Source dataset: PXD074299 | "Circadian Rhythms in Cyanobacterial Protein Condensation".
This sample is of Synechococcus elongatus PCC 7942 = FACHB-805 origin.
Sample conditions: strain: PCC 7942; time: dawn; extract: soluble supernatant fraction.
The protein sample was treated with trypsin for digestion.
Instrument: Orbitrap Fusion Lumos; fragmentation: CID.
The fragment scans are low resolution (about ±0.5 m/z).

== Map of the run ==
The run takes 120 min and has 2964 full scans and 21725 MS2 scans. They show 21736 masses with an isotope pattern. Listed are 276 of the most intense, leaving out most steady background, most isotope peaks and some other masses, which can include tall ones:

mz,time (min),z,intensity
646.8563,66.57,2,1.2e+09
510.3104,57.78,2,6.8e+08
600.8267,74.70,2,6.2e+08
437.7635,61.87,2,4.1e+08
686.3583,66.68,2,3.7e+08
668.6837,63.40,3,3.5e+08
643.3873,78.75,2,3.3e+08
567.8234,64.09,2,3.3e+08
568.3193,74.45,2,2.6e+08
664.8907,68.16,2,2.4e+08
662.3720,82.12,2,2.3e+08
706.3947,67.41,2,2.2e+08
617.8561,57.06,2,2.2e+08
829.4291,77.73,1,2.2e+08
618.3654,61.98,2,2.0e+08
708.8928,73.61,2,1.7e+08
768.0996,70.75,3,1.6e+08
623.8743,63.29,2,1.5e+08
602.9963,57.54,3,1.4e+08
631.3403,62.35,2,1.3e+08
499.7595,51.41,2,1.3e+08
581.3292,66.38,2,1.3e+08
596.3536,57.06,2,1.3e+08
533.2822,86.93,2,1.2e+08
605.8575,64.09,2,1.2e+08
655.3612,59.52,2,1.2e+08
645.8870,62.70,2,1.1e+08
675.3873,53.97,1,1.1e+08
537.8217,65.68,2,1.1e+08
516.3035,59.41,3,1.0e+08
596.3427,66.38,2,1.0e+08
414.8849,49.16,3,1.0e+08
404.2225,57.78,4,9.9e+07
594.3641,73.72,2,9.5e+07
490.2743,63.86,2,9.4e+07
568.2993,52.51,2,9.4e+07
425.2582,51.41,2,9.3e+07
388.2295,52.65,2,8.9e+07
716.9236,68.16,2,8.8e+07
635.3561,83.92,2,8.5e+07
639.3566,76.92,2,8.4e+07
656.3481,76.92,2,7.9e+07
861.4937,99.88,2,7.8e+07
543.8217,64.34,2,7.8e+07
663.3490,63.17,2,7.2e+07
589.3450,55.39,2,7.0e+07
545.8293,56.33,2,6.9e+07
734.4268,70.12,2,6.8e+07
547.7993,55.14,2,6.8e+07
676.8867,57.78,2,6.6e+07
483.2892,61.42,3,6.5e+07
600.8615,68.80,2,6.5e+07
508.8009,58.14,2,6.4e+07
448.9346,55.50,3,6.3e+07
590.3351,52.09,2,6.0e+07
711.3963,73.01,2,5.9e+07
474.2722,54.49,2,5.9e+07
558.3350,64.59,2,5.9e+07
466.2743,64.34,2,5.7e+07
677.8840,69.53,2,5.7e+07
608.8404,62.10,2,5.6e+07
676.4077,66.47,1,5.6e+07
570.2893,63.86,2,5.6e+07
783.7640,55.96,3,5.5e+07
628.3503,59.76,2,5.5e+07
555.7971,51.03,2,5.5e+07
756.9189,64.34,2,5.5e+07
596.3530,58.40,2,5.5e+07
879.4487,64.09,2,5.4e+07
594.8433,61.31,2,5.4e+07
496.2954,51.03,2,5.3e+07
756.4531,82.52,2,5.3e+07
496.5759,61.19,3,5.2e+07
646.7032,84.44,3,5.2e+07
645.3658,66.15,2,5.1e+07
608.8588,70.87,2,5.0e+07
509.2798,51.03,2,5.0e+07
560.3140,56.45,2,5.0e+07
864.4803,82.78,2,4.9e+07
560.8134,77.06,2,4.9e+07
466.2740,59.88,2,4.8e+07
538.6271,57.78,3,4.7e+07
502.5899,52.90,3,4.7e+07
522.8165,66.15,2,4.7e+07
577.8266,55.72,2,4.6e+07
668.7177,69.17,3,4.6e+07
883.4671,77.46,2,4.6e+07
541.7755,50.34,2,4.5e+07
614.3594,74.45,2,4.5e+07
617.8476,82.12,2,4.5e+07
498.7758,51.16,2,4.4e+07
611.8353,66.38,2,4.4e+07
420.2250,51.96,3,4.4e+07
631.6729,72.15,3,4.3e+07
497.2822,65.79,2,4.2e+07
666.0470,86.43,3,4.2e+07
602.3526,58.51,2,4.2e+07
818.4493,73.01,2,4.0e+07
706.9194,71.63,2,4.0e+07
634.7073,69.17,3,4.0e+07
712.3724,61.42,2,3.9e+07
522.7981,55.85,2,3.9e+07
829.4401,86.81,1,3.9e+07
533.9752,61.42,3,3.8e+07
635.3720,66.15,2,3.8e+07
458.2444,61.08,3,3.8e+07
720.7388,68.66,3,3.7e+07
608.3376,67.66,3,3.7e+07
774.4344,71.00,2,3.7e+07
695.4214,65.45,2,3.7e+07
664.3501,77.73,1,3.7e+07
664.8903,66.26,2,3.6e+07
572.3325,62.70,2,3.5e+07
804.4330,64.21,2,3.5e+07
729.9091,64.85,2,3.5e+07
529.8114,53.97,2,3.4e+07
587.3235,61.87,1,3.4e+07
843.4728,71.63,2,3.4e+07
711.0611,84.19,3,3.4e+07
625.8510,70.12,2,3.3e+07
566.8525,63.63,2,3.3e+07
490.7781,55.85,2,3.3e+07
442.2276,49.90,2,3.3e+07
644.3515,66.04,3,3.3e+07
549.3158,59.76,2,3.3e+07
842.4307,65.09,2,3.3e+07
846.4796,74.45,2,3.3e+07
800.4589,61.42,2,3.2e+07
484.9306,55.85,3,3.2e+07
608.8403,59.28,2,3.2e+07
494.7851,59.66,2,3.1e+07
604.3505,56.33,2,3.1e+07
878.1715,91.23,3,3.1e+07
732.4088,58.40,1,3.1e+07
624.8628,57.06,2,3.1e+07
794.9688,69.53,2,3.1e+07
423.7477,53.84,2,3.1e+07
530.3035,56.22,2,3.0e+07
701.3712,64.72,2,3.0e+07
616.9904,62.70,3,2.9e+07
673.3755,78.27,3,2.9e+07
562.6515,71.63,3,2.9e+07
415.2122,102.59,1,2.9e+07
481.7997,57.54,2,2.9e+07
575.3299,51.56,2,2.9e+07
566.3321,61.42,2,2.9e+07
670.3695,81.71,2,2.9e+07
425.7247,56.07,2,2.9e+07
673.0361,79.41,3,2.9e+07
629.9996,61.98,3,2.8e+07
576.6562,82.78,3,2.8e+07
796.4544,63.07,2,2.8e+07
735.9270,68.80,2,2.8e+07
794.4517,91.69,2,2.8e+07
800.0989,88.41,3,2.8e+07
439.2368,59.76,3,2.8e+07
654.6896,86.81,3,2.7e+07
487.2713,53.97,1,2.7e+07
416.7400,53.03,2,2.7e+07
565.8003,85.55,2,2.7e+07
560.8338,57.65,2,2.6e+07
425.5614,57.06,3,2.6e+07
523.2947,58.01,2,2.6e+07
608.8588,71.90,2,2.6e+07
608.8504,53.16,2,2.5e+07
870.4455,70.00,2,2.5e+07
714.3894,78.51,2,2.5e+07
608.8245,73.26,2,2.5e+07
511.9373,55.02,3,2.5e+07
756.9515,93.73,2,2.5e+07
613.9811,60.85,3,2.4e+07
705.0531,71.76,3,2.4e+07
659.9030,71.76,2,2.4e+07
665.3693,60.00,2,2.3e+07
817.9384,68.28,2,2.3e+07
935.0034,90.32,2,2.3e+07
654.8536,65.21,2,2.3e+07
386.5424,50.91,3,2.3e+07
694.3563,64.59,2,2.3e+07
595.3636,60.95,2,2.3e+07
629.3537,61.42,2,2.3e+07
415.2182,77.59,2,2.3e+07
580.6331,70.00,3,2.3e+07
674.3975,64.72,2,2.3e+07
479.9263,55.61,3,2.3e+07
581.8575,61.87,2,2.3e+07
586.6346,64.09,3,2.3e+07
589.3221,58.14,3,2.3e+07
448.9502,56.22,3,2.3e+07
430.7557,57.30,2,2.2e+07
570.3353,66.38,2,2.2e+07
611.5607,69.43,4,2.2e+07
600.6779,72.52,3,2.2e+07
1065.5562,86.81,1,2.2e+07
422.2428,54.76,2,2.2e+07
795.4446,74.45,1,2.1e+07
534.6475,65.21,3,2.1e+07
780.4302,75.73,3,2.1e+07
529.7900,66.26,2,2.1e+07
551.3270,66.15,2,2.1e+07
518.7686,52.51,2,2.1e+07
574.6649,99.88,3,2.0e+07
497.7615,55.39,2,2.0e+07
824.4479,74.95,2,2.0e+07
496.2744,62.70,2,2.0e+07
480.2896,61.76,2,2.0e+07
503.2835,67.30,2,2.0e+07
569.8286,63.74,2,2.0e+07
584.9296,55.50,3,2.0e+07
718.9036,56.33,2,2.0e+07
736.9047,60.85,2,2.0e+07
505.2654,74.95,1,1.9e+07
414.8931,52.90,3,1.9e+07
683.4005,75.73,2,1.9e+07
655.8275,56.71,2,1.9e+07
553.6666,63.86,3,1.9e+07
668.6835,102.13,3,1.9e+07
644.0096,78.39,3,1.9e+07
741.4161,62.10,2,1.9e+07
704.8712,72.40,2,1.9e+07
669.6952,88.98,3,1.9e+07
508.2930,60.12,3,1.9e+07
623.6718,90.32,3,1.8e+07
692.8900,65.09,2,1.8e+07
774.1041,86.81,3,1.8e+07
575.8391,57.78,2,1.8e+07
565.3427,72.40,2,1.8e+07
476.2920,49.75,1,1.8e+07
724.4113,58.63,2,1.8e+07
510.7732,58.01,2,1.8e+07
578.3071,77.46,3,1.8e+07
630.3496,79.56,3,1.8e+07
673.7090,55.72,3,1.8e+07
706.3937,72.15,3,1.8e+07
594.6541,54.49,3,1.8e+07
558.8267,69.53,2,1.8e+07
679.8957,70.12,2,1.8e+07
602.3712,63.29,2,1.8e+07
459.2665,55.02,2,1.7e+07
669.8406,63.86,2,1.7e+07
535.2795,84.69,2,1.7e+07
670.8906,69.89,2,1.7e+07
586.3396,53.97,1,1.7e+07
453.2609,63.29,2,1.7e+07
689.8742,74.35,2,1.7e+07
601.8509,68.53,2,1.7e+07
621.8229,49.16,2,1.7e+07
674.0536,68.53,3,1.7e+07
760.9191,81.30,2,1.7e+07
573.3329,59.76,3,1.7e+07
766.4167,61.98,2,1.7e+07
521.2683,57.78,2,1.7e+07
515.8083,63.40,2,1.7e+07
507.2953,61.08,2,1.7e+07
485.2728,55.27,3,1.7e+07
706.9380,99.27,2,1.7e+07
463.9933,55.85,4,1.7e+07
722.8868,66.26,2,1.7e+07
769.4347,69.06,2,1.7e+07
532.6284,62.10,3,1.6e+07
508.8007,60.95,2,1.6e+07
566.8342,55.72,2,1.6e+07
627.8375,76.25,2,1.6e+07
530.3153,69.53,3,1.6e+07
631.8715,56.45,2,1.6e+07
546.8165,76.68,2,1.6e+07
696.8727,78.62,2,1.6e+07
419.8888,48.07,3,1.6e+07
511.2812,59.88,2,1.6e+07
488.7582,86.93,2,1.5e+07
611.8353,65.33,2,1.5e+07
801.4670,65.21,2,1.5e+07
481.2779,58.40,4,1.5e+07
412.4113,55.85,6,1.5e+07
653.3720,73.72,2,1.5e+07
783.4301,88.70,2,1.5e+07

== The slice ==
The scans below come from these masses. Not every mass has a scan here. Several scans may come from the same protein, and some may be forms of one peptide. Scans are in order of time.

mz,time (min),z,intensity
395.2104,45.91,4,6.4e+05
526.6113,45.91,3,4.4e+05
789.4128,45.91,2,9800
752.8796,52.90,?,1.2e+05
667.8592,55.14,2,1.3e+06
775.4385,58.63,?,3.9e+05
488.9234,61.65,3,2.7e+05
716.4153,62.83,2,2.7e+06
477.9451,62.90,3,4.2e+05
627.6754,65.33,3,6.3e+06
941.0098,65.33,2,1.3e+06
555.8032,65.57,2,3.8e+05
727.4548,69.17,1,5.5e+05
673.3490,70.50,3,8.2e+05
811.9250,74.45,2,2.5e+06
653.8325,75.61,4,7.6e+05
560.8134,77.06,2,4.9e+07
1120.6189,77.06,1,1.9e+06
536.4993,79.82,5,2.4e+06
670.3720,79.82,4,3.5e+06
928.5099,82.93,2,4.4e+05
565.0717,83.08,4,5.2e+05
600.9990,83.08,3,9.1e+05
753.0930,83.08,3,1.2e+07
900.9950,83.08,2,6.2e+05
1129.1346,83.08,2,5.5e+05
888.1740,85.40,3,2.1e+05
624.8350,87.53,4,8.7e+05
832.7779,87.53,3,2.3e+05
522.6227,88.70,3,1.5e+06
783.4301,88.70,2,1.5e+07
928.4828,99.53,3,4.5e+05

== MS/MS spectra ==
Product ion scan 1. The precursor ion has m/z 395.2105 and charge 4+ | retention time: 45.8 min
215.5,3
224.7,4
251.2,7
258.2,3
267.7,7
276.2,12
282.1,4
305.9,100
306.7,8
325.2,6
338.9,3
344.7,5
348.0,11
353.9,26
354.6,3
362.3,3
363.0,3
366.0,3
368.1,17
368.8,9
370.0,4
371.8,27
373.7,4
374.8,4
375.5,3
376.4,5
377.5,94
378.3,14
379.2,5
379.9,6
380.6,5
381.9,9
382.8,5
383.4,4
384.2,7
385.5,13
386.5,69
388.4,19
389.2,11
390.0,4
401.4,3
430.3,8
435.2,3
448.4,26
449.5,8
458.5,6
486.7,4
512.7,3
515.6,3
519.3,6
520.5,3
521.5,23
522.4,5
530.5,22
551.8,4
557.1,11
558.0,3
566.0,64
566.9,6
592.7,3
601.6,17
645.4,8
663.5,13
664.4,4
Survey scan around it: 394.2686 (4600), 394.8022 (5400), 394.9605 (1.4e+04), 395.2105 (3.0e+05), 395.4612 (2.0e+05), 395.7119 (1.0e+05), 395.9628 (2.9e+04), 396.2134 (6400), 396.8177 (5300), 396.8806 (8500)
Suggested sequence: (tmt)-RREEDGSAATTR (secure, 99%)
Source protein: Lipoprotein (Synpcc7942_0820, Q31Q17)
Peak annotations:
y2-18	258.2
y2	276.2
y3 or b8^3	377.5
b1	386.5
y4-18	430.3
y4	448.4
y4 13C	449.5
b7-18^2	521.5
b7^2	530.5
b8-18^2	557.1
b8^2	566.0
b9^2	601.6
y7	663.5
y7 13C	664.4

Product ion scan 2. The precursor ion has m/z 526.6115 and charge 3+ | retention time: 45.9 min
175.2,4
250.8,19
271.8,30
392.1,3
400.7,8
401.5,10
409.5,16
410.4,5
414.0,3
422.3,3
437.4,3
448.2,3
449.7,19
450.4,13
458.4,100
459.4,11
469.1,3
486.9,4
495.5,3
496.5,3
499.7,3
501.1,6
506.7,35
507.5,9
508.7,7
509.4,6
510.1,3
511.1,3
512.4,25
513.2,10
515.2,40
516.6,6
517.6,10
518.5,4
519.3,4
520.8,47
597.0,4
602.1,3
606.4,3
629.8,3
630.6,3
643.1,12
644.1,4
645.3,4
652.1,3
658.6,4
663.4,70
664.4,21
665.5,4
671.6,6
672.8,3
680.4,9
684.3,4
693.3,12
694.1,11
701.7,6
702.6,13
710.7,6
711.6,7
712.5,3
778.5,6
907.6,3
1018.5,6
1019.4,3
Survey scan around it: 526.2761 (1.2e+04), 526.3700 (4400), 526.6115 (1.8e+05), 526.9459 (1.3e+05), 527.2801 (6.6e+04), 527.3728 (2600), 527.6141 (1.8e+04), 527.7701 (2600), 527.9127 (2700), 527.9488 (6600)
Suggested sequence: (tmt)-RREEDGSAATTR (secure, 99%)
Source protein: Lipoprotein (Synpcc7942_0820, Q31Q17)
Peak annotations:
y1	175.2
b2^2	271.8
y4	448.2
b5^2	458.4
b6^2	486.9
prec-18^3	520.8
y11^2	597.0
y6	606.4
b10-18^2	643.1
y7	663.4
y7 13C	664.4
b3	671.6
b3 13C	672.8
b11-18^2	693.3
b11^2	702.6
y8	778.5
y9	907.6

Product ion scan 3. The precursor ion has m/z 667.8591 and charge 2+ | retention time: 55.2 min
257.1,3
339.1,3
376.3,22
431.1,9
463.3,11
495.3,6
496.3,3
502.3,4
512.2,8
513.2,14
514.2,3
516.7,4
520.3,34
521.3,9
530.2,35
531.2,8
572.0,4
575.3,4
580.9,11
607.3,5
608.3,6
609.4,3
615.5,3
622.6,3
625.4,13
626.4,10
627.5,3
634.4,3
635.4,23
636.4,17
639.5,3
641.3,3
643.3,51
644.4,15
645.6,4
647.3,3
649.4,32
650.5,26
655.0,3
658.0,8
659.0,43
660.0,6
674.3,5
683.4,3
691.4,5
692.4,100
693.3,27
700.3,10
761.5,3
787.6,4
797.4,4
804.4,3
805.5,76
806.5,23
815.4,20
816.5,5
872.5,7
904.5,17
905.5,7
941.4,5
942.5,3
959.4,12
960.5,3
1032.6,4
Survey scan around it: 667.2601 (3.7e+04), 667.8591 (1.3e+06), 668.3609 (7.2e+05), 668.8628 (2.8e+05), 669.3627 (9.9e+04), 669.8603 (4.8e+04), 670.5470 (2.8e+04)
Suggested sequence: SSQQVLGDGSK(tmt) (secure, 99%)
Source protein: Cytochrome f (petA, Q31NV8)
Peak annotations:
y1	376.3
b4	431.1
y2	463.3
b5-18	512.2
b5-17	513.2
b5-17 13C	514.2
y3	520.3
y3 13C	521.3
b5	530.2
b5 13C	531.2
y9^2	580.9
b6-18	625.4
y4	635.4
b6	643.3
b6 13C	644.4
prec-18^2	659.0
y5-18	674.3
b7-17	683.4
y5	692.4
y5 13C	693.3
b7	700.3
b8-18	797.4
y6	805.5
y6 13C	806.5
b8	815.4
b8 13C	816.5
b9	872.5
y7	904.5
y7 13C	905.5
b10-18	941.4
b10	959.4
b10 13C	960.5
y8	1032.6

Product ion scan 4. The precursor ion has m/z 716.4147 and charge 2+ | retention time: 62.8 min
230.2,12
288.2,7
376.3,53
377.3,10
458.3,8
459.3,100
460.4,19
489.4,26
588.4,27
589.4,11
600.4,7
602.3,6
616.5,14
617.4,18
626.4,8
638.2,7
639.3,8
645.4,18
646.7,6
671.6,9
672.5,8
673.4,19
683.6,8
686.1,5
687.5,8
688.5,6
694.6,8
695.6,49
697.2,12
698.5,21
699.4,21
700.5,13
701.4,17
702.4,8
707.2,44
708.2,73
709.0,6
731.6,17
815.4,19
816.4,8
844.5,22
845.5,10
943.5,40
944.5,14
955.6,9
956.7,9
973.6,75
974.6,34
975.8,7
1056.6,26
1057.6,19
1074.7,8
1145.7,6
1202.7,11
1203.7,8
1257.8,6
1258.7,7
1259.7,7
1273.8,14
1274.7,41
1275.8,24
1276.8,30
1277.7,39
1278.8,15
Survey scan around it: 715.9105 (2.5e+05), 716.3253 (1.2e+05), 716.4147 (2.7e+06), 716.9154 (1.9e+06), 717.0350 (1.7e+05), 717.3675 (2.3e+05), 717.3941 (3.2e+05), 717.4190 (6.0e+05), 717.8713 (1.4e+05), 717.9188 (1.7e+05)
Suggested sequence: (tmt)-GGDELNQIK(tmt) (secure, 99%)
Source protein: Glucose/Sorbosone dehydrogenase domain-containing protein (Synpcc7942_1791, Q31M98)
Peak annotations:
y1	376.3
y1 13C	377.3
b3	459.3
b3 13C	460.4
y2	489.4
b4	588.4
b4 13C	589.4
y3-17	600.4
y3	617.4
a5	673.4
b5	701.4
b5 13C	702.4
prec-18^2	707.2
y4	731.6
b6	815.4
b6 13C	816.4
y5	844.5
y5 13C	845.5
b7	943.5
b7 13C	944.5
y6-18	955.6
y6	973.6
y6 13C	974.6
b8	1056.6
b8 13C	1057.6
y8	1145.7

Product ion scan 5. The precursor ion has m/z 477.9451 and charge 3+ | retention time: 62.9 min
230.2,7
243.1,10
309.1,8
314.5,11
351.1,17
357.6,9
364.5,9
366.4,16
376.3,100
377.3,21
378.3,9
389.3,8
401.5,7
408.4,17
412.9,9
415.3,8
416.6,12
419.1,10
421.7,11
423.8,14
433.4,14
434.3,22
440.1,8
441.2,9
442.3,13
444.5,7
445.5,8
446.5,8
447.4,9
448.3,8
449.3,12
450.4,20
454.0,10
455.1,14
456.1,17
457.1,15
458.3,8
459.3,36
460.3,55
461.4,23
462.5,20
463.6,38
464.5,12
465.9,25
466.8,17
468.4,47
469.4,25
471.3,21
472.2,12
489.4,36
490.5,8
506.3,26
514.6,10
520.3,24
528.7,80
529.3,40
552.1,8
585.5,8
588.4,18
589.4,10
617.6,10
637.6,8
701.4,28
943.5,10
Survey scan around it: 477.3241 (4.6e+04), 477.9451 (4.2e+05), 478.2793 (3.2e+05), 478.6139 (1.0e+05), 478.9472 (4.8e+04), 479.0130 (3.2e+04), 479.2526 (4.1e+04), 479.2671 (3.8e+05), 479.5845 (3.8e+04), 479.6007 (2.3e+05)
Same neutral mass as scan 4, at another charge and at about the same time. Recurring here: that scan's b3, b4, b5, b7, y1, y2 and y3.
Suggested sequence: (tmt)-GGDELNQIK(tmt) (secure, 99%)
Source protein: Glucose/Sorbosone dehydrogenase domain-containing protein (Synpcc7942_1791, Q31M98)
Peak annotations:
b3^2	230.2
y4^2	366.4
y1	376.3
y1 13C	377.3
b6^2	408.4
b3	459.3
b7-18^2	463.6
y2	489.4
y2 13C	490.5
b8^2	528.7
b4	588.4
y3	617.6
b5	701.4
b7	943.5

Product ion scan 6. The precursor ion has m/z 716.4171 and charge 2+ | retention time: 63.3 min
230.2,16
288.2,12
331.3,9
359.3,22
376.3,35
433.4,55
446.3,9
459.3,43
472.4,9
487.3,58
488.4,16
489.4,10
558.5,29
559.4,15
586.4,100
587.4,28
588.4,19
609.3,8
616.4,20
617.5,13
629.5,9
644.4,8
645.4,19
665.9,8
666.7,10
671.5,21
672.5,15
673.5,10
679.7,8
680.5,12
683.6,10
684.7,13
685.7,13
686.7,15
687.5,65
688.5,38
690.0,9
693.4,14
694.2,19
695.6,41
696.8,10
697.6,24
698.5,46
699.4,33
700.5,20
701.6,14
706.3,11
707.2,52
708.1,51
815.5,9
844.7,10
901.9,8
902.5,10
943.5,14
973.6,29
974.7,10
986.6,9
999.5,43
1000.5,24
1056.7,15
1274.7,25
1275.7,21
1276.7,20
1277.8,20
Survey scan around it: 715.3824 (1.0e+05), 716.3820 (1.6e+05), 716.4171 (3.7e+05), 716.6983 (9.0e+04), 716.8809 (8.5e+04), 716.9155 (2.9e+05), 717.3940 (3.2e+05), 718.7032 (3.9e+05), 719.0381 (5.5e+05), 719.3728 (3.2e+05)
The same precursor as scan 4 and at about the same time. Shared peaks include scan 4's b3, b6, b7, b8, y1, y5 and y6.
Suggested sequence: (tmt)-GGDELNQIK(tmt) (secure, 99%)
Source protein: Glucose/Sorbosone dehydrogenase domain-containing protein (Synpcc7942_1791, Q31M98)
Peak annotations:
y1-17	359.3
y1	376.3
b3	459.3
y2-17	472.4
y6^2	487.3
prec-18^2	707.2
b6	815.5
y5	844.7
b7	943.5
y6	973.6
y6 13C	974.7
b8	1056.7

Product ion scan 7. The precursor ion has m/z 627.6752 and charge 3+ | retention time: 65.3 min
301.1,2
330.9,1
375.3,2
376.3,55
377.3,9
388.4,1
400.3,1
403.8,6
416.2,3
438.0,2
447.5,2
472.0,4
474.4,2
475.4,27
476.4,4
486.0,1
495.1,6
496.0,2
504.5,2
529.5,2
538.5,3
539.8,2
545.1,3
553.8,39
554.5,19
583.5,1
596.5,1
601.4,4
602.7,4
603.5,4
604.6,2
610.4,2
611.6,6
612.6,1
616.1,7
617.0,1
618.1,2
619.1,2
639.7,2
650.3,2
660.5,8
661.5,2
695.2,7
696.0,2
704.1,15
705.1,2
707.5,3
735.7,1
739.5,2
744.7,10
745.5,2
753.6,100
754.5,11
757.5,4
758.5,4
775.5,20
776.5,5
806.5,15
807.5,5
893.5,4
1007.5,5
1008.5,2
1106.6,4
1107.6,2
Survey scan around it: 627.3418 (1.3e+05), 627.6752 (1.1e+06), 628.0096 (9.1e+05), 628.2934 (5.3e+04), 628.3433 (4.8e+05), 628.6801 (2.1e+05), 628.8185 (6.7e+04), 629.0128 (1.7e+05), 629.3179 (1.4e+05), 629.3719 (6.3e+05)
Suggested sequence: (tmt)-FSGEGVSNVDGQVK(tmt) (secure, 99%)
Source protein: DUF1517 domain-containing protein (Synpcc7942_1059, Q31PD0)
Peak annotations:
y1	376.3
y2	475.4
y2 13C	476.4
y8^2	538.5
b9^2	553.8
y3	603.5
y3 13C	604.6
b4	650.3
y4	660.5
y4 13C	661.5
b12^2	704.1
b5	707.5
b13-18^2 or y13-17^2	744.7
b13^2	753.6
y5-18	757.5
y5	775.5
y5 13C	776.5
b6	806.5
b6 13C	807.5
b7	893.5
b8	1007.5
b8 13C	1008.5
b9	1106.6
b9 13C	1107.6

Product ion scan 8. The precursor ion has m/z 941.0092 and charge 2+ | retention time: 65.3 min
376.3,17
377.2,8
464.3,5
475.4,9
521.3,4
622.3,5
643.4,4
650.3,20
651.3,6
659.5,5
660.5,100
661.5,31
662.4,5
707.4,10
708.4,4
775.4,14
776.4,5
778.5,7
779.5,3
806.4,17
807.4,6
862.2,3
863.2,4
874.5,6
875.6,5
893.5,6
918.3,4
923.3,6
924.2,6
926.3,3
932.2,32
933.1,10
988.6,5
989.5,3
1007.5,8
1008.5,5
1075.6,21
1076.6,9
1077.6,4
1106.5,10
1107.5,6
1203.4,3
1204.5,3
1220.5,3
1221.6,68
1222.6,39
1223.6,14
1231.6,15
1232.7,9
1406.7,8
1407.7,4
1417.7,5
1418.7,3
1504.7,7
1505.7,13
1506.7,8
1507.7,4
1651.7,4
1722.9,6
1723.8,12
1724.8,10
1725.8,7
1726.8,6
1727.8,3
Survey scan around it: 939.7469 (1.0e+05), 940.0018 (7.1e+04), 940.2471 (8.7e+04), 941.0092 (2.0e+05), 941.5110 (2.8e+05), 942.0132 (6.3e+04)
Same neutral mass as scan 7, in a different charge state and at about the same time. Recurring here: that scan's b6, b7, b8, b9, y1, y2, y4 and y5.
Suggested sequence: (tmt)-FSGEGVSNVDGQVK(tmt) (secure, 99%)
Source protein: DUF1517 domain-containing protein (Synpcc7942_1059, Q31PD0)
Peak annotations:
y1	376.3
b1	377.2
b2	464.3
y2	475.4
b3	521.3
a4	622.3
y4-17	643.4
b4	650.3
b4 13C	651.3
y4	660.5
y4 13C	661.5
b5	707.4
b5 13C	708.4
y5	775.4
y5 13C	776.4
a6	778.5
b6	806.4
b6 13C	807.4
y6	874.5
b7	893.5
prec-18^2	932.2
y7	988.6
b8	1007.5
b8 13C	1008.5
y8	1075.6
y8 13C	1076.6
b9	1106.5
b9 13C	1107.5
b10-17	1204.5
b10	1221.6
b10 13C	1222.6
y10	1231.6
y10 13C	1232.7
b12	1406.7
b12 13C	1407.7
y12	1417.7
y12 13C	1418.7
y13	1504.7
b13	1505.7
b13 13C	1506.7

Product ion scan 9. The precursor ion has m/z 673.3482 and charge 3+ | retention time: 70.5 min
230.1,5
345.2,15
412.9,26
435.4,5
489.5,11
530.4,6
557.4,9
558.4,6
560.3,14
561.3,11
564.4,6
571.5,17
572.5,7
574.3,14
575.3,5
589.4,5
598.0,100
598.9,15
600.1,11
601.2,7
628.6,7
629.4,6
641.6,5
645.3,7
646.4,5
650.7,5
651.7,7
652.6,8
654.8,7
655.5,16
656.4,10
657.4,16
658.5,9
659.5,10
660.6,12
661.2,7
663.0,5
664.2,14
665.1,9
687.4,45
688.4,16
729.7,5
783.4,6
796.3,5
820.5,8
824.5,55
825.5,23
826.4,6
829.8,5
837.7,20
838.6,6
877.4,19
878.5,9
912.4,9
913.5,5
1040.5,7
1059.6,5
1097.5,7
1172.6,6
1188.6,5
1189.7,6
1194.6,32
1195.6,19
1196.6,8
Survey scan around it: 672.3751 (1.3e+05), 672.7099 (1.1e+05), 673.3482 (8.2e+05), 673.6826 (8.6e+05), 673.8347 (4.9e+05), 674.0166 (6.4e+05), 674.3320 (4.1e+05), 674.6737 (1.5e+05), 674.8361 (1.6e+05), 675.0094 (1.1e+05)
Suggested sequence: (tmt)-N(deam)ASAIHPGYGFLAENAR (secure, 98%)
Source protein: Biotin carboxylase (accC, Q54755)
Peak annotations:
b1	345.2
b6^2	412.9
y5	560.3
b9^2	571.5
b4	574.3
b4 13C	575.3
y11^2	598.0
y12-18^2	657.4
a5	659.5
b5	687.4
b5 13C	688.4
y7	820.5
b6	824.5
b6 13C	825.5
y16^2	837.7
y8	877.4
y8 13C	878.5
y9	1040.5
y10	1097.5
y11	1194.6
y11 13C	1195.6

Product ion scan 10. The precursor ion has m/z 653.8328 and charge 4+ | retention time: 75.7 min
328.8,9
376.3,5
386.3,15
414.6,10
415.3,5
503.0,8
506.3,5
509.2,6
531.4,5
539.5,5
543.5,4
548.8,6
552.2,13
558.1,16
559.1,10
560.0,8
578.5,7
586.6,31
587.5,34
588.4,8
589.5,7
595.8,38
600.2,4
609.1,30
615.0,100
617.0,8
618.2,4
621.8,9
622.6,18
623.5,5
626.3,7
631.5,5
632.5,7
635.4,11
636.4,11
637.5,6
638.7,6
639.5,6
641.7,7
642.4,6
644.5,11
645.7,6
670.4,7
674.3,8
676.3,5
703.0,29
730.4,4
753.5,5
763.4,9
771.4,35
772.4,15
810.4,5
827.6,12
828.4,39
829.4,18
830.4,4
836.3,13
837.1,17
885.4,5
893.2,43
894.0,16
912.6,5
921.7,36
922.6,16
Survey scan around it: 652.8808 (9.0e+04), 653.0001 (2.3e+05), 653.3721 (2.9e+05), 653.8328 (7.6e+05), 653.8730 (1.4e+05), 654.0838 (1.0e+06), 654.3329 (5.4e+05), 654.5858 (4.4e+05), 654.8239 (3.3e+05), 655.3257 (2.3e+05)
Suggested sequence: (tmt)-FAEIC(cam)ADHHLTFIGPSPDSIR (probable, 90%)
Source protein: Biotin carboxylase (accC, Q54755)
Peak annotations:
y7^2	386.3
y5	587.5
y5 13C	588.4
b14^3	615.0
y6	674.3
y7-18	753.5
y7	771.4
y7 13C	772.4
b12-18^2	827.6
y8	828.4
y8 13C	829.4
b13^2	893.2
b14^2 or b6	921.7

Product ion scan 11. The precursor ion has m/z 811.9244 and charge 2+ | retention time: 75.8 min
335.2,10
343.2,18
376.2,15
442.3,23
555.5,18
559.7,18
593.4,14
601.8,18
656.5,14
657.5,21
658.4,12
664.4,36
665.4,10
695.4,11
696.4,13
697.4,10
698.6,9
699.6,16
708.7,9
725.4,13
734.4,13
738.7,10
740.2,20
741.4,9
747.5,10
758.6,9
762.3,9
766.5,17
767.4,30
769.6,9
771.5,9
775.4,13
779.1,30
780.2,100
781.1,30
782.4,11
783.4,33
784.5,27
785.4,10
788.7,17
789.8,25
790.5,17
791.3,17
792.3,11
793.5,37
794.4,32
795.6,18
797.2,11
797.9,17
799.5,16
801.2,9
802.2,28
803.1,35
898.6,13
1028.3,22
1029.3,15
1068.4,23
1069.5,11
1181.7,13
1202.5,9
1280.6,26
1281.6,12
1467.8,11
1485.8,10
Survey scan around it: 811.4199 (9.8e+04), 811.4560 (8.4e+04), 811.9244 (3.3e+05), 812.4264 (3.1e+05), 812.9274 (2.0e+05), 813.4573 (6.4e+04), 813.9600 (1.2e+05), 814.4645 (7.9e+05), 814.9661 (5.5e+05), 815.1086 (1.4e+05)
Suggested sequence: (tmt)-IVITLEC(cam)TEC(cam)R (probable, 90%)
Source protein: Large ribosomal subunit protein bL33 (rpmG, Q31P67)
Peak annotations:
y2	335.2
b1	343.2
b2	442.3
b3	555.5
b4	656.5
b5	769.6
prec-18^2	803.1
b6	898.6
y8	1068.4
y8 13C	1069.5
y9	1181.7
y10	1280.6
y10 13C	1281.6

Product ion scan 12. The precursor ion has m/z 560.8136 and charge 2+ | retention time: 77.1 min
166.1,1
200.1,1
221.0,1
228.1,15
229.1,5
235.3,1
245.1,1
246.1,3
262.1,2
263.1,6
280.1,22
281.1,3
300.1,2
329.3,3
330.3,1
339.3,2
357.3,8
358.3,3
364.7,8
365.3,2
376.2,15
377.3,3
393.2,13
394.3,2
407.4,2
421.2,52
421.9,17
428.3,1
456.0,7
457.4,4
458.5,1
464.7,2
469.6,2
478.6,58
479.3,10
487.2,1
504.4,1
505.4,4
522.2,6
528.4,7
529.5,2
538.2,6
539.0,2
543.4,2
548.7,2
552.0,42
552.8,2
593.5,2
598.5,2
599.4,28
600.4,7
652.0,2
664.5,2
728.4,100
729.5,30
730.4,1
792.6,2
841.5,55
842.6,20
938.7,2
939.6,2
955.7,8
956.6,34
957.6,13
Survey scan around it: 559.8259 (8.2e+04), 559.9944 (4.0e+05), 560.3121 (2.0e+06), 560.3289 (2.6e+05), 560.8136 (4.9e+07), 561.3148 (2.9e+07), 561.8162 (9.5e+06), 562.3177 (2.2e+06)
Suggested sequence: (tmt)-VQAAELNF (secure, 99%)
Source protein: Cytochrome f (petA, Q31NV8)
Peak annotations:
y1	166.1
y2-18	262.1
y2-17	263.1
y2	280.1
b1	329.3
y3-17	376.2
y3-17 13C	377.3
y3	393.2
y3 13C	394.3
b2	457.4
b2 13C	458.5
y4	522.2
b3	528.4
b3 13C	529.5
prec-18^2	552.0
b4	599.4
b4 13C	600.4
b5	728.4
b5 13C	729.5
b6	841.5
b6 13C	842.6
b7-17	938.7
b7-17 13C	939.6
b7	955.7

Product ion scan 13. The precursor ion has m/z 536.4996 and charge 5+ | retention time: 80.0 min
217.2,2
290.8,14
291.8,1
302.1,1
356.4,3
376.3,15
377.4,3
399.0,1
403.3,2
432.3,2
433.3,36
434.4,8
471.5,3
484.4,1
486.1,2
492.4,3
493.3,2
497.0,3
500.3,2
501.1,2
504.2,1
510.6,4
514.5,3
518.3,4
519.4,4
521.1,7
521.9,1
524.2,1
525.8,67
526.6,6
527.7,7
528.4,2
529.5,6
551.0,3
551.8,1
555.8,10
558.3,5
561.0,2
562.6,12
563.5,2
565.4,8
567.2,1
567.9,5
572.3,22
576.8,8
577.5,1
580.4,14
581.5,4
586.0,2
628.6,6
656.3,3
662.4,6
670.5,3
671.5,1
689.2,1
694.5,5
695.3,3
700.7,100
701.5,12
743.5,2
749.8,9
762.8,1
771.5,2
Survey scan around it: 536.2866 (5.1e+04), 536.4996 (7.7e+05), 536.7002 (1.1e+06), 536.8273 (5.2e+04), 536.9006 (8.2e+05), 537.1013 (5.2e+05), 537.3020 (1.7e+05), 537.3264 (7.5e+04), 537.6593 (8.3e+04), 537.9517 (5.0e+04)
Suggested sequence: (tmt)-RDVLIDLLSHHPEQTDFGK(tmt) (secure, 99%)
Source protein: Glucose-1-phosphate adenylyltransferase (glgC, Q31QN4)
Peak annotations:
y3^2	290.8
y1	376.3
y1 13C	377.4
y2	433.3
y2 13C	434.4
a3	572.3
y3	580.4
y3 13C	581.5
b16^3	700.7
b17^3	749.8

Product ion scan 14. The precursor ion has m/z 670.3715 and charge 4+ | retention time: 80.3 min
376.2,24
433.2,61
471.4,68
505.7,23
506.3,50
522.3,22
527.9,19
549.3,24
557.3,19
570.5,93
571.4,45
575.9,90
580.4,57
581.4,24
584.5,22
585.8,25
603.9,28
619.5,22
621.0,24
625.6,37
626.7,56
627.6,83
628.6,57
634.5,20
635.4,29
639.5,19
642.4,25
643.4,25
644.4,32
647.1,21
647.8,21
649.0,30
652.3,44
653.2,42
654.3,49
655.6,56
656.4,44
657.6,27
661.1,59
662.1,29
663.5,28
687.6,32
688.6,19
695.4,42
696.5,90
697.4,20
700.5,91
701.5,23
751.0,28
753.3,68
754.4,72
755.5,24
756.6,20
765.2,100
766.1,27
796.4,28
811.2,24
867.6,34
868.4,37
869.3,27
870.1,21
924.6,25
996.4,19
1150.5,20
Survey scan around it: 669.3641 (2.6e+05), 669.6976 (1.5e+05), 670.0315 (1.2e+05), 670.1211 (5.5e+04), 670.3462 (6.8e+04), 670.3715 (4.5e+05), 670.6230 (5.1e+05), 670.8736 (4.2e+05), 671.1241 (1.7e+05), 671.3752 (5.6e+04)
The same neutral mass as scan 13, at another charge and at about the same time. Shared peaks include that scan's y1, y2 and y3.
Suggested sequence: (tmt)-RDVLIDLLSHHPEQTDFGK(tmt) (secure, 99%)
Source protein: Glucose-1-phosphate adenylyltransferase (glgC, Q31QN4)
Peak annotations:
y1	376.2
y2	433.2
b6^2	471.4
y3	580.4
y3 13C	581.4
b8^2	584.5
y9^2	644.4
y4	695.4
b10^2	696.5
b11^2	765.2
y5	796.4
y6 or b6-17	924.6
y8	1150.5

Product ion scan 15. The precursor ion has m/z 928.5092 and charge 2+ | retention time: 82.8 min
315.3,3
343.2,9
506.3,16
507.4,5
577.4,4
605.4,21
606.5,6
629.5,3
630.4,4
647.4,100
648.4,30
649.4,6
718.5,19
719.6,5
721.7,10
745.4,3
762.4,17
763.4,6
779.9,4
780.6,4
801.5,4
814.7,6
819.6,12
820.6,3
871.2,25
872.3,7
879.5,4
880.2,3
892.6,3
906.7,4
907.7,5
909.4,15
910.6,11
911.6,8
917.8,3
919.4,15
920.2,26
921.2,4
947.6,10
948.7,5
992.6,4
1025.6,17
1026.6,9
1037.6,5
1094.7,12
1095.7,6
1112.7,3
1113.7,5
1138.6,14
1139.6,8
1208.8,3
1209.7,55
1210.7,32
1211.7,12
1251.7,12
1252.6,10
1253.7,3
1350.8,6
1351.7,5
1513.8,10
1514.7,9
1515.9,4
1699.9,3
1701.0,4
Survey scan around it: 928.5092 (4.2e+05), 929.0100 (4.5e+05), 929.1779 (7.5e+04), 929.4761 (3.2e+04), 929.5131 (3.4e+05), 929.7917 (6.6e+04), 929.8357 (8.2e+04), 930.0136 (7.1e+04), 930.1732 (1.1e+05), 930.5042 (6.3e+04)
Suggested sequence: (tmt)-IYVLTQFN(deam)SASLNR (probable, 95%)
Source protein: Glucose-1-phosphate adenylyltransferase (glgC, Q31QN4)
Peak annotations:
a1	315.3
b1	343.2
b2	506.3
b2 13C	507.4
a3	577.4
b3	605.4
b3 13C	606.5
y6-18	629.5
y6-17	630.4
y6	647.4
y6 13C	648.4
b4	718.5
b4 13C	719.6
y7-17	745.4
y7	762.4
y7 13C	763.4
b5-18	801.5
b5	819.6
b5 13C	820.6
y8	909.4
y8 13C	910.6
prec-18^2	919.4
b6	947.6
b6 13C	948.7
y9	1037.6
b7	1094.7
b7 13C	1095.7
y10	1138.6
y10 13C	1139.6
b8	1209.7
b8 13C	1210.7
y11	1251.7
y11 13C	1252.6
y13	1513.8
y13 13C	1514.7

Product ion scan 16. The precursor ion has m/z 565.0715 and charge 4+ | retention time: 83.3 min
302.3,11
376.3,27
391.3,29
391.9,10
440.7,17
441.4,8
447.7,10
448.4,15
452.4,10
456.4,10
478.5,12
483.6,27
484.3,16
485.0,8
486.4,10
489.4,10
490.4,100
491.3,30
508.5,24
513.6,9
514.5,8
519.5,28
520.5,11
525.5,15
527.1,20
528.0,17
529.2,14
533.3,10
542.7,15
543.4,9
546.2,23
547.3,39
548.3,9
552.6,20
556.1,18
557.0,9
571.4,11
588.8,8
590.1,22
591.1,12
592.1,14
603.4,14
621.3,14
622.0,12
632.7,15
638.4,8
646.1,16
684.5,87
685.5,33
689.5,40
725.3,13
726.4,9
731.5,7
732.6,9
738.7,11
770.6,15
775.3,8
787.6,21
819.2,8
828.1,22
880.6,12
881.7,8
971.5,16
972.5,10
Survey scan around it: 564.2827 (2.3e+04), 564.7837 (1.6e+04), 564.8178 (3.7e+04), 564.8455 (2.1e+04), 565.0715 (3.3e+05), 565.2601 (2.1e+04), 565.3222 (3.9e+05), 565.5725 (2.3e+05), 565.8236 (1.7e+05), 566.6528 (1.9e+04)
Suggested sequence: (tmt)-LIDIPVSNC(cam)INADINK(tmt) (secure, 99%)
Source protein: Glucose-1-phosphate adenylyltransferase (glgC, Q31QN4)
Peak annotations:
y1	376.3
b2	456.4
y2	490.4
y2 13C	491.3
a3	543.4
b3	571.4
y8^2	588.8
y3	603.4
b9^2	621.3
y9^2	646.1
b4	684.5
b4 13C	685.5
y10^2	689.5
b12^2	770.6
y12^2	787.6
b13-18^2	819.2
b13^2	828.1
b6	880.6
b6 13C	881.7

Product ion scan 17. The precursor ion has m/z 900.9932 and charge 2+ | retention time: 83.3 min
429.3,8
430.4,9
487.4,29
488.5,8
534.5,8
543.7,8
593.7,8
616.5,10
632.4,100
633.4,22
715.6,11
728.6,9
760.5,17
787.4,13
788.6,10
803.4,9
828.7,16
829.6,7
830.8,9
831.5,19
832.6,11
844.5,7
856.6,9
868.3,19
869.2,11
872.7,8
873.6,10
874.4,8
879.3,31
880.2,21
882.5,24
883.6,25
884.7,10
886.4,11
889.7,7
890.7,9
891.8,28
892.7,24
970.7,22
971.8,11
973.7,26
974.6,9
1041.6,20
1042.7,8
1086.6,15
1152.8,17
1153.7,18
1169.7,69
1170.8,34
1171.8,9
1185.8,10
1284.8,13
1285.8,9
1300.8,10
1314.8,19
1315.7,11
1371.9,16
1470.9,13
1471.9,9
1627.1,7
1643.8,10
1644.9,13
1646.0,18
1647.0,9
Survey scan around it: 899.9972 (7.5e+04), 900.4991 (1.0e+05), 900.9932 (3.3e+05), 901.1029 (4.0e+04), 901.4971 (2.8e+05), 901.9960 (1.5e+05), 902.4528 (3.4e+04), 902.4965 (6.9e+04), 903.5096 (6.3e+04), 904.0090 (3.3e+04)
Suggested sequence: (tmt)-TWDQAAALVEAGAIR (secure, 99%)
Source protein: Deoxyribose-phosphate aldolase (deoC, Q5N4L8)
Peak annotations:
y5	487.4
y5 13C	488.5
y6	616.5
b3	632.4
b3 13C	633.4
y7	715.6
b4	760.5
y8	828.7
y8 13C	829.6
b5	831.5
b5 13C	832.6
y9-17	882.5
y10	970.7
y10 13C	971.8
b7	973.7
b7 13C	974.6
y11	1041.6
y11 13C	1042.7
b8	1086.6
y12	1169.7
y12 13C	1170.8
b9	1185.8
y13	1284.8
y13 13C	1285.8
b10	1314.8
b10 13C	1315.7
y14	1470.9
y14 13C	1471.9
b14	1627.1

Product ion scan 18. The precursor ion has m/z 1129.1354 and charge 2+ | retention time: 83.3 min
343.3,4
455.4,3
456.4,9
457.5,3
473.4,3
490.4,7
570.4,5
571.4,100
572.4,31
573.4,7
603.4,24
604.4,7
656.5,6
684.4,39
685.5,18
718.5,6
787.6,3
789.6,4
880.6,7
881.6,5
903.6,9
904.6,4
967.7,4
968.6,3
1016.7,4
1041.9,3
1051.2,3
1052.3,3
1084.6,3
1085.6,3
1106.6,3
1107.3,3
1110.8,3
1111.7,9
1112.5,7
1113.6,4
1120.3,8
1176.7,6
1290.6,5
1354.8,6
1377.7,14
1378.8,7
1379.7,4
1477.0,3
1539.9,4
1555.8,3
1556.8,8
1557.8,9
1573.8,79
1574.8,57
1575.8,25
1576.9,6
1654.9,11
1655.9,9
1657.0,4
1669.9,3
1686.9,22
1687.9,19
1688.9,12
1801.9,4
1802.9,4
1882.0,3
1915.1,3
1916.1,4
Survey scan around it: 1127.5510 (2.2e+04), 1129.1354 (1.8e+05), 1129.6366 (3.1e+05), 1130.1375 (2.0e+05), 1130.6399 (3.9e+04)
The same neutral mass as scan 16, in a different charge state and at about the same time. Recurring here: that scan's b2, b3, b4, b6, y2, y3 and y12^2.
Suggested sequence: (tmt)-LIDIPVSNC(cam)INADINK(tmt) (secure, 99%)
Source protein: Glucose-1-phosphate adenylyltransferase (glgC, Q31QN4)
Peak annotations:
b1	343.3
b2	456.4
b2 13C	457.5
y2	490.4
b3	571.4
b3 13C	572.4
y3	603.4
y3 13C	604.4
a4	656.5
b4	684.4
b4 13C	685.5
y4	718.5
y12^2	787.6
y5	789.6
b6	880.6
b6 13C	881.6
y6	903.6
y6 13C	904.6
b7	967.7
b7 13C	968.6
y7	1016.7
prec-18^2	1120.3
y8	1176.7
y9	1290.6
b10	1354.8
y10	1377.7
y10 13C	1378.8
b12	1539.9
y12-18	1555.8
y12-17	1556.8
y12-17 13C	1557.8
y12	1573.8
y12 13C	1574.8
b13	1654.9
b13 13C	1655.9
y13-17	1669.9
y13	1686.9
y13 13C	1687.9
y14	1801.9
y14 13C	1802.9
b15	1882.0
y15	1915.1
y15 13C	1916.1

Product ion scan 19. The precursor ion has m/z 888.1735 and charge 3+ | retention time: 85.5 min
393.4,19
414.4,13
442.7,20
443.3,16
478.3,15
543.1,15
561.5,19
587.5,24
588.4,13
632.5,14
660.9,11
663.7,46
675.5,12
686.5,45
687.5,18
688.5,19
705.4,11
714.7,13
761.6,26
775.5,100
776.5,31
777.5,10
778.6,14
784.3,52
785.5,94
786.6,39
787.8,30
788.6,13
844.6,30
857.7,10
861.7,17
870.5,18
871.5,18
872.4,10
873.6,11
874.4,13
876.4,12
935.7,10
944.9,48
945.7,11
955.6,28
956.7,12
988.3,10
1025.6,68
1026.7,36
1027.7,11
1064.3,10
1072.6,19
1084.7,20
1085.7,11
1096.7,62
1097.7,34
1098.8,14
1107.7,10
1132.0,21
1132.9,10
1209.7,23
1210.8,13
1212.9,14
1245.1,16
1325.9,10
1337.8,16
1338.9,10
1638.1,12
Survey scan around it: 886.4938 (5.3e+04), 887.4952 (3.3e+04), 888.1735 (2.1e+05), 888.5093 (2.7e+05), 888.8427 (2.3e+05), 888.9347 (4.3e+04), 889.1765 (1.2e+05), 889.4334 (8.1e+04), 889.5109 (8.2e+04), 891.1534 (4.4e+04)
Suggested sequence: (tmt)-GTQAVVVAEQLQLAHISTGELLR (secure, 99%)
Source protein: Adenylate kinase (adk, Q31L26)
Peak annotations:
b9^2	543.1
y5	587.5
b11^2	663.7
b5	686.5
b5 13C	687.5
y6	688.5
y7	775.5
y7 13C	776.5
b13^2	784.3
b6	785.5
b6 13C	786.6
b16-18^2	935.7
b16^2	944.9
b8	955.6
b8 13C	956.7
b17^2	988.3
y9	1025.6
y9 13C	1026.7
b9	1084.7
b9 13C	1085.7
y10	1096.7
y10 13C	1097.7
b20^2	1132.0
y11	1209.7
y11 13C	1210.8
b10	1212.9
b22^2	1245.1
b11	1325.9
y12	1337.8
y12 13C	1338.9
b14	1638.1

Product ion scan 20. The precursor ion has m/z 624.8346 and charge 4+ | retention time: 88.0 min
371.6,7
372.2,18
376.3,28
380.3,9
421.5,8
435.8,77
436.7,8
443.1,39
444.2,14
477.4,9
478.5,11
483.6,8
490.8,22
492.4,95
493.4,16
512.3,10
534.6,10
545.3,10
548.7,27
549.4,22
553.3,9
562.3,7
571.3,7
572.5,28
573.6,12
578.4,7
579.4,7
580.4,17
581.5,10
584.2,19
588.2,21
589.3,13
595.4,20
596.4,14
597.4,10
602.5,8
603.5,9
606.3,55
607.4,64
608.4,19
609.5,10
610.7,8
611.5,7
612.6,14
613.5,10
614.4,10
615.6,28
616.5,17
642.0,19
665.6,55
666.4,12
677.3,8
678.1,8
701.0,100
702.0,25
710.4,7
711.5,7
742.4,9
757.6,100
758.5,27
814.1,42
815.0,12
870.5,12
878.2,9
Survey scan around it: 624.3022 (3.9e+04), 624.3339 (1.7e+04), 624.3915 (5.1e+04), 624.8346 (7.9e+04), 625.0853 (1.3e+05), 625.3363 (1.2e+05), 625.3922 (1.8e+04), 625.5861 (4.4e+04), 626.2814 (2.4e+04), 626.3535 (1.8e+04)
Suggested sequence: (tmt)-HVEFQILADAYGNVVHLGER (secure, 99%)
Source protein: Biotin carboxylase (accC, Q54755)
Peak annotations:
b5^2	435.8
b6^2	492.4
y10^2	572.5
b3	595.4
b9^2	642.0
y12^2	665.6
b10^2	677.3
y13^2	701.0
y6	710.4
b4	742.4
y14^2	757.6
y15^2	814.1
b5	870.5
y16^2	878.2

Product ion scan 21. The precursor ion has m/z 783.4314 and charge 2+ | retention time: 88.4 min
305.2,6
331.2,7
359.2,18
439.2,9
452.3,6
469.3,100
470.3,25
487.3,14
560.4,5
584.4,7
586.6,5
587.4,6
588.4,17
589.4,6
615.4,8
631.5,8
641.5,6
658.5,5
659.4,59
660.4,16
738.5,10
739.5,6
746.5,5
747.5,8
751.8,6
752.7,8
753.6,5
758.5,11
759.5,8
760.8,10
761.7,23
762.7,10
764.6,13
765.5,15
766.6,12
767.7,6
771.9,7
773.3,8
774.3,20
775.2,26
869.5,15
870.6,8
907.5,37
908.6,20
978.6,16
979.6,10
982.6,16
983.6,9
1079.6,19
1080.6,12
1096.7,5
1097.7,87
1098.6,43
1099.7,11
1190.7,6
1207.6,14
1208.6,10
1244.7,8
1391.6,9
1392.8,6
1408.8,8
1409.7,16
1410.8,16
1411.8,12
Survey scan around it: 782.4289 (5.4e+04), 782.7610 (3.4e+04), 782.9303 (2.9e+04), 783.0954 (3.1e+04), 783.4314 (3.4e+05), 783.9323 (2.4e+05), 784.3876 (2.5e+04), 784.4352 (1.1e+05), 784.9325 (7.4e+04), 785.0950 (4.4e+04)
Suggested sequence: (tmt)-EQTAPLIDFFR (secure, 99%)
Source protein: Adenylate kinase (adk, Q31L26)
Peak annotations:
y2-17	305.2
a1	331.2
b1	359.2
y3-17	452.3
y3	469.3
b2	487.3
a3	560.4
y4	584.4
b3	588.4
b3 13C	589.4
a4	631.5
b4-18	641.5
b4	659.4
b4 13C	660.4
prec-18^2	774.3
b6	869.5
b6 13C	870.6
y7	907.5
y7 13C	908.6
y8	978.6
y8 13C	979.6
b7	982.6
b7 13C	983.6
y9	1079.6
b8	1097.7
b8 13C	1098.6
y10-17	1190.7
y10	1207.6
y10 13C	1208.6
b9	1244.7
b10	1391.6
b10 13C	1392.8

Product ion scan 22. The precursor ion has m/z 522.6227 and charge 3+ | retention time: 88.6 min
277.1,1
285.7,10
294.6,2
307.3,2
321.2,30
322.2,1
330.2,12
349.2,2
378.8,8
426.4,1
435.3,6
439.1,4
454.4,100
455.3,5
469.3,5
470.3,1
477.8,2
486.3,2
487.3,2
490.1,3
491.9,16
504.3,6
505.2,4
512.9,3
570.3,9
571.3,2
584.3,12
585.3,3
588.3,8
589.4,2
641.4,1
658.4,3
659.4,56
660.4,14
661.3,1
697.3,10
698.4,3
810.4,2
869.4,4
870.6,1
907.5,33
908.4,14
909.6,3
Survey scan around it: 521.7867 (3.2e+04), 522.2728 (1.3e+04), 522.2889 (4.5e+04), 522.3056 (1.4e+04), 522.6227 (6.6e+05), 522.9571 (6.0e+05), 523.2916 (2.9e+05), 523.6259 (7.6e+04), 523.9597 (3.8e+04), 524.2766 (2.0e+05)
The same neutral mass as scan 21, in a different charge state and at about the same time. The peaks in common include that scan's b3, b4, b6, y4 and y7.
Suggested sequence: (tmt)-EQTAPLIDFFR (secure, 99%)
Source protein: Adenylate kinase (adk, Q31L26)
Peak annotations:
b4^2	330.2
b5^2	378.8
b6^2	435.3
y7^2	454.4
b7^2	491.9
b3-18	570.3
y4	584.3
y4 13C	585.3
b3	588.3
b3 13C	589.4
b4	659.4
b4 13C	660.4
y5	697.3
y5 13C	698.4
y6	810.4
b6	869.4
y7	907.5
y7 13C	908.4

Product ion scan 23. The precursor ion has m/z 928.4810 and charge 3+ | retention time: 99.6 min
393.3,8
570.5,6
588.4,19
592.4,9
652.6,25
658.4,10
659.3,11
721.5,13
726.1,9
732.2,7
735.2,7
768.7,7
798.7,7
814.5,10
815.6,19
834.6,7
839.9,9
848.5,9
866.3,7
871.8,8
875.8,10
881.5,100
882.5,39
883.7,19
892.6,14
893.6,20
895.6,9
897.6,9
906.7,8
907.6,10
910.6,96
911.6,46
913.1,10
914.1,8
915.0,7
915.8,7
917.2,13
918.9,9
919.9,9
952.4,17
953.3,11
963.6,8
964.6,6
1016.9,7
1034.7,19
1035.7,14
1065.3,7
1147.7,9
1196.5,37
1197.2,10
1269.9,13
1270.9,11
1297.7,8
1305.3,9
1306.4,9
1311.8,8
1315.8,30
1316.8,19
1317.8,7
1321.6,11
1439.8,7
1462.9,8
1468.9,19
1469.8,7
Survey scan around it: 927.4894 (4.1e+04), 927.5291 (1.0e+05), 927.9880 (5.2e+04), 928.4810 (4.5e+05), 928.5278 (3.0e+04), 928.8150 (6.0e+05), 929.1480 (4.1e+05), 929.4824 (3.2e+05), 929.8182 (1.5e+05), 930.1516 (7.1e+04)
Suggested sequence: (tmt)-FGGQYVPETLM(ox)PALAELEQAFAR (probable, 90%)
Source protein: Tryptophan synthase beta chain (trpB, Q31L96)
Peak annotations:
y3	393.3
y5	592.4
y12^2	658.4
y6	721.5
b11-18^2	726.1
y13^2	732.2
b11^2	735.2
y7	834.6
b14^2	875.8
b6	881.5
b6 13C	882.5
b15^2	910.6
y17^2	952.4
y8	963.6
y8 13C	964.6
y9	1034.7
y9 13C	1035.7
y10	1147.7
b20^2	1196.5
b21^2	1269.9
y12-18	1297.7
b22^2	1305.3
y12	1315.8
y12 13C	1316.8
y13	1462.9
b11	1468.9
b11 13C	1469.8

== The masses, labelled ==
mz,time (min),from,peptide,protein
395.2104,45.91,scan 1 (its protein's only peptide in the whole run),(tmt)-RREEDGSAATTR,Lipoprotein (Q31Q17) (rests on one peptide)
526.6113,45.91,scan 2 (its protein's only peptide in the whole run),(tmt)-RREEDGSAATTR,Lipoprotein (Q31Q17) (rests on one peptide)
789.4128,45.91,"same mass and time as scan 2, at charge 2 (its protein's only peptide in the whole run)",(tmt)-RREEDGSAATTR,Lipoprotein (Q31Q17) (rests on one peptide)
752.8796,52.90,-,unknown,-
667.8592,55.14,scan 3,SSQQVLGDGSK(tmt),petA
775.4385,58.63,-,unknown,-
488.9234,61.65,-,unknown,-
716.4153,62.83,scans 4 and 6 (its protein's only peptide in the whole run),(tmt)-GGDELNQIK(tmt),Glucose/Sorbosone dehydrogenase domain-containing protein (Q31M98) (rests on one peptide)
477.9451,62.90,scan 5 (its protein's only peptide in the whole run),(tmt)-GGDELNQIK(tmt),Glucose/Sorbosone dehydrogenase domain-containing protein (Q31M98) (rests on one peptide)
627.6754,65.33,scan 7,(tmt)-FSGEGVSNVDGQVK(tmt),DUF1517 domain-containing protein (Q31PD0)
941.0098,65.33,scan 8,(tmt)-FSGEGVSNVDGQVK(tmt),DUF1517 domain-containing protein (Q31PD0)
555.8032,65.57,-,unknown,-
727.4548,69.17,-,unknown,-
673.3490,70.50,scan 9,(tmt)-N(deam)ASAIHPGYGFLAENAR,accC
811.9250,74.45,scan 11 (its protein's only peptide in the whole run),(tmt)-IVITLEC(cam)TEC(cam)R,rpmG (rests on one peptide)
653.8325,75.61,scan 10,(tmt)-FAEIC(cam)ADHHLTFIGPSPDSIR,accC
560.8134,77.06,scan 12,(tmt)-VQAAELNF,petA
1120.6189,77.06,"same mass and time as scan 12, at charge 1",(tmt)-VQAAELNF,petA
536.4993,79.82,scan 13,(tmt)-RDVLIDLLSHHPEQTDFGK(tmt),glgC
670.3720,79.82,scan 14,(tmt)-RDVLIDLLSHHPEQTDFGK(tmt),glgC
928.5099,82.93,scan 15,(tmt)-IYVLTQFN(deam)SASLNR,glgC
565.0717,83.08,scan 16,(tmt)-LIDIPVSNC(cam)INADINK(tmt),glgC
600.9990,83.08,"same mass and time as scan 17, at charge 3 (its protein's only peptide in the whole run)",(tmt)-TWDQAAALVEAGAIR,deoC (rests on one peptide)
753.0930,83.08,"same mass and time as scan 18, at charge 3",(tmt)-LIDIPVSNC(cam)INADINK(tmt),glgC
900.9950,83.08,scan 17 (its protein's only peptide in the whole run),(tmt)-TWDQAAALVEAGAIR,deoC (rests on one peptide)
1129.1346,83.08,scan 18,(tmt)-LIDIPVSNC(cam)INADINK(tmt),glgC
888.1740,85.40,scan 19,(tmt)-GTQAVVVAEQLQLAHISTGELLR,adk
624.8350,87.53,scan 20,(tmt)-HVEFQILADAYGNVVHLGER,accC
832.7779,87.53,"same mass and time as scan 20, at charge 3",(tmt)-HVEFQILADAYGNVVHLGER,accC
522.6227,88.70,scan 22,(tmt)-EQTAPLIDFFR,adk
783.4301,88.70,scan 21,(tmt)-EQTAPLIDFFR,adk
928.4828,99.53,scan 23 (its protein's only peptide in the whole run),(tmt)-FGGQYVPETLM(ox)PALAELEQAFAR,trpB (rests on one peptide)

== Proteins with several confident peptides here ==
- Scans 3 and 12: 2 peptides of Cytochrome f (petA, Q31NV8). These scans cover residues 97-107 and 317-324 of its 324 residues.
- Scans 9, 10 and 20: 3 peptides of Biotin carboxylase (accC, Q54755). These scans cover residues 75-112 and 209-228 of its 453 residues.
- Scans 13, 14, 15, 16 and 18: 3 peptides of Glucose-1-phosphate adenylyltransferase (glgC, Q31QN4). These scans cover residues 37-66 and 218-236 of its 430 residues.
- Scans 19, 21 and 22: 2 peptides of Adenylate kinase (adk, Q31L26). These scans cover residues 15-37 and 147-157 of its 186 residues.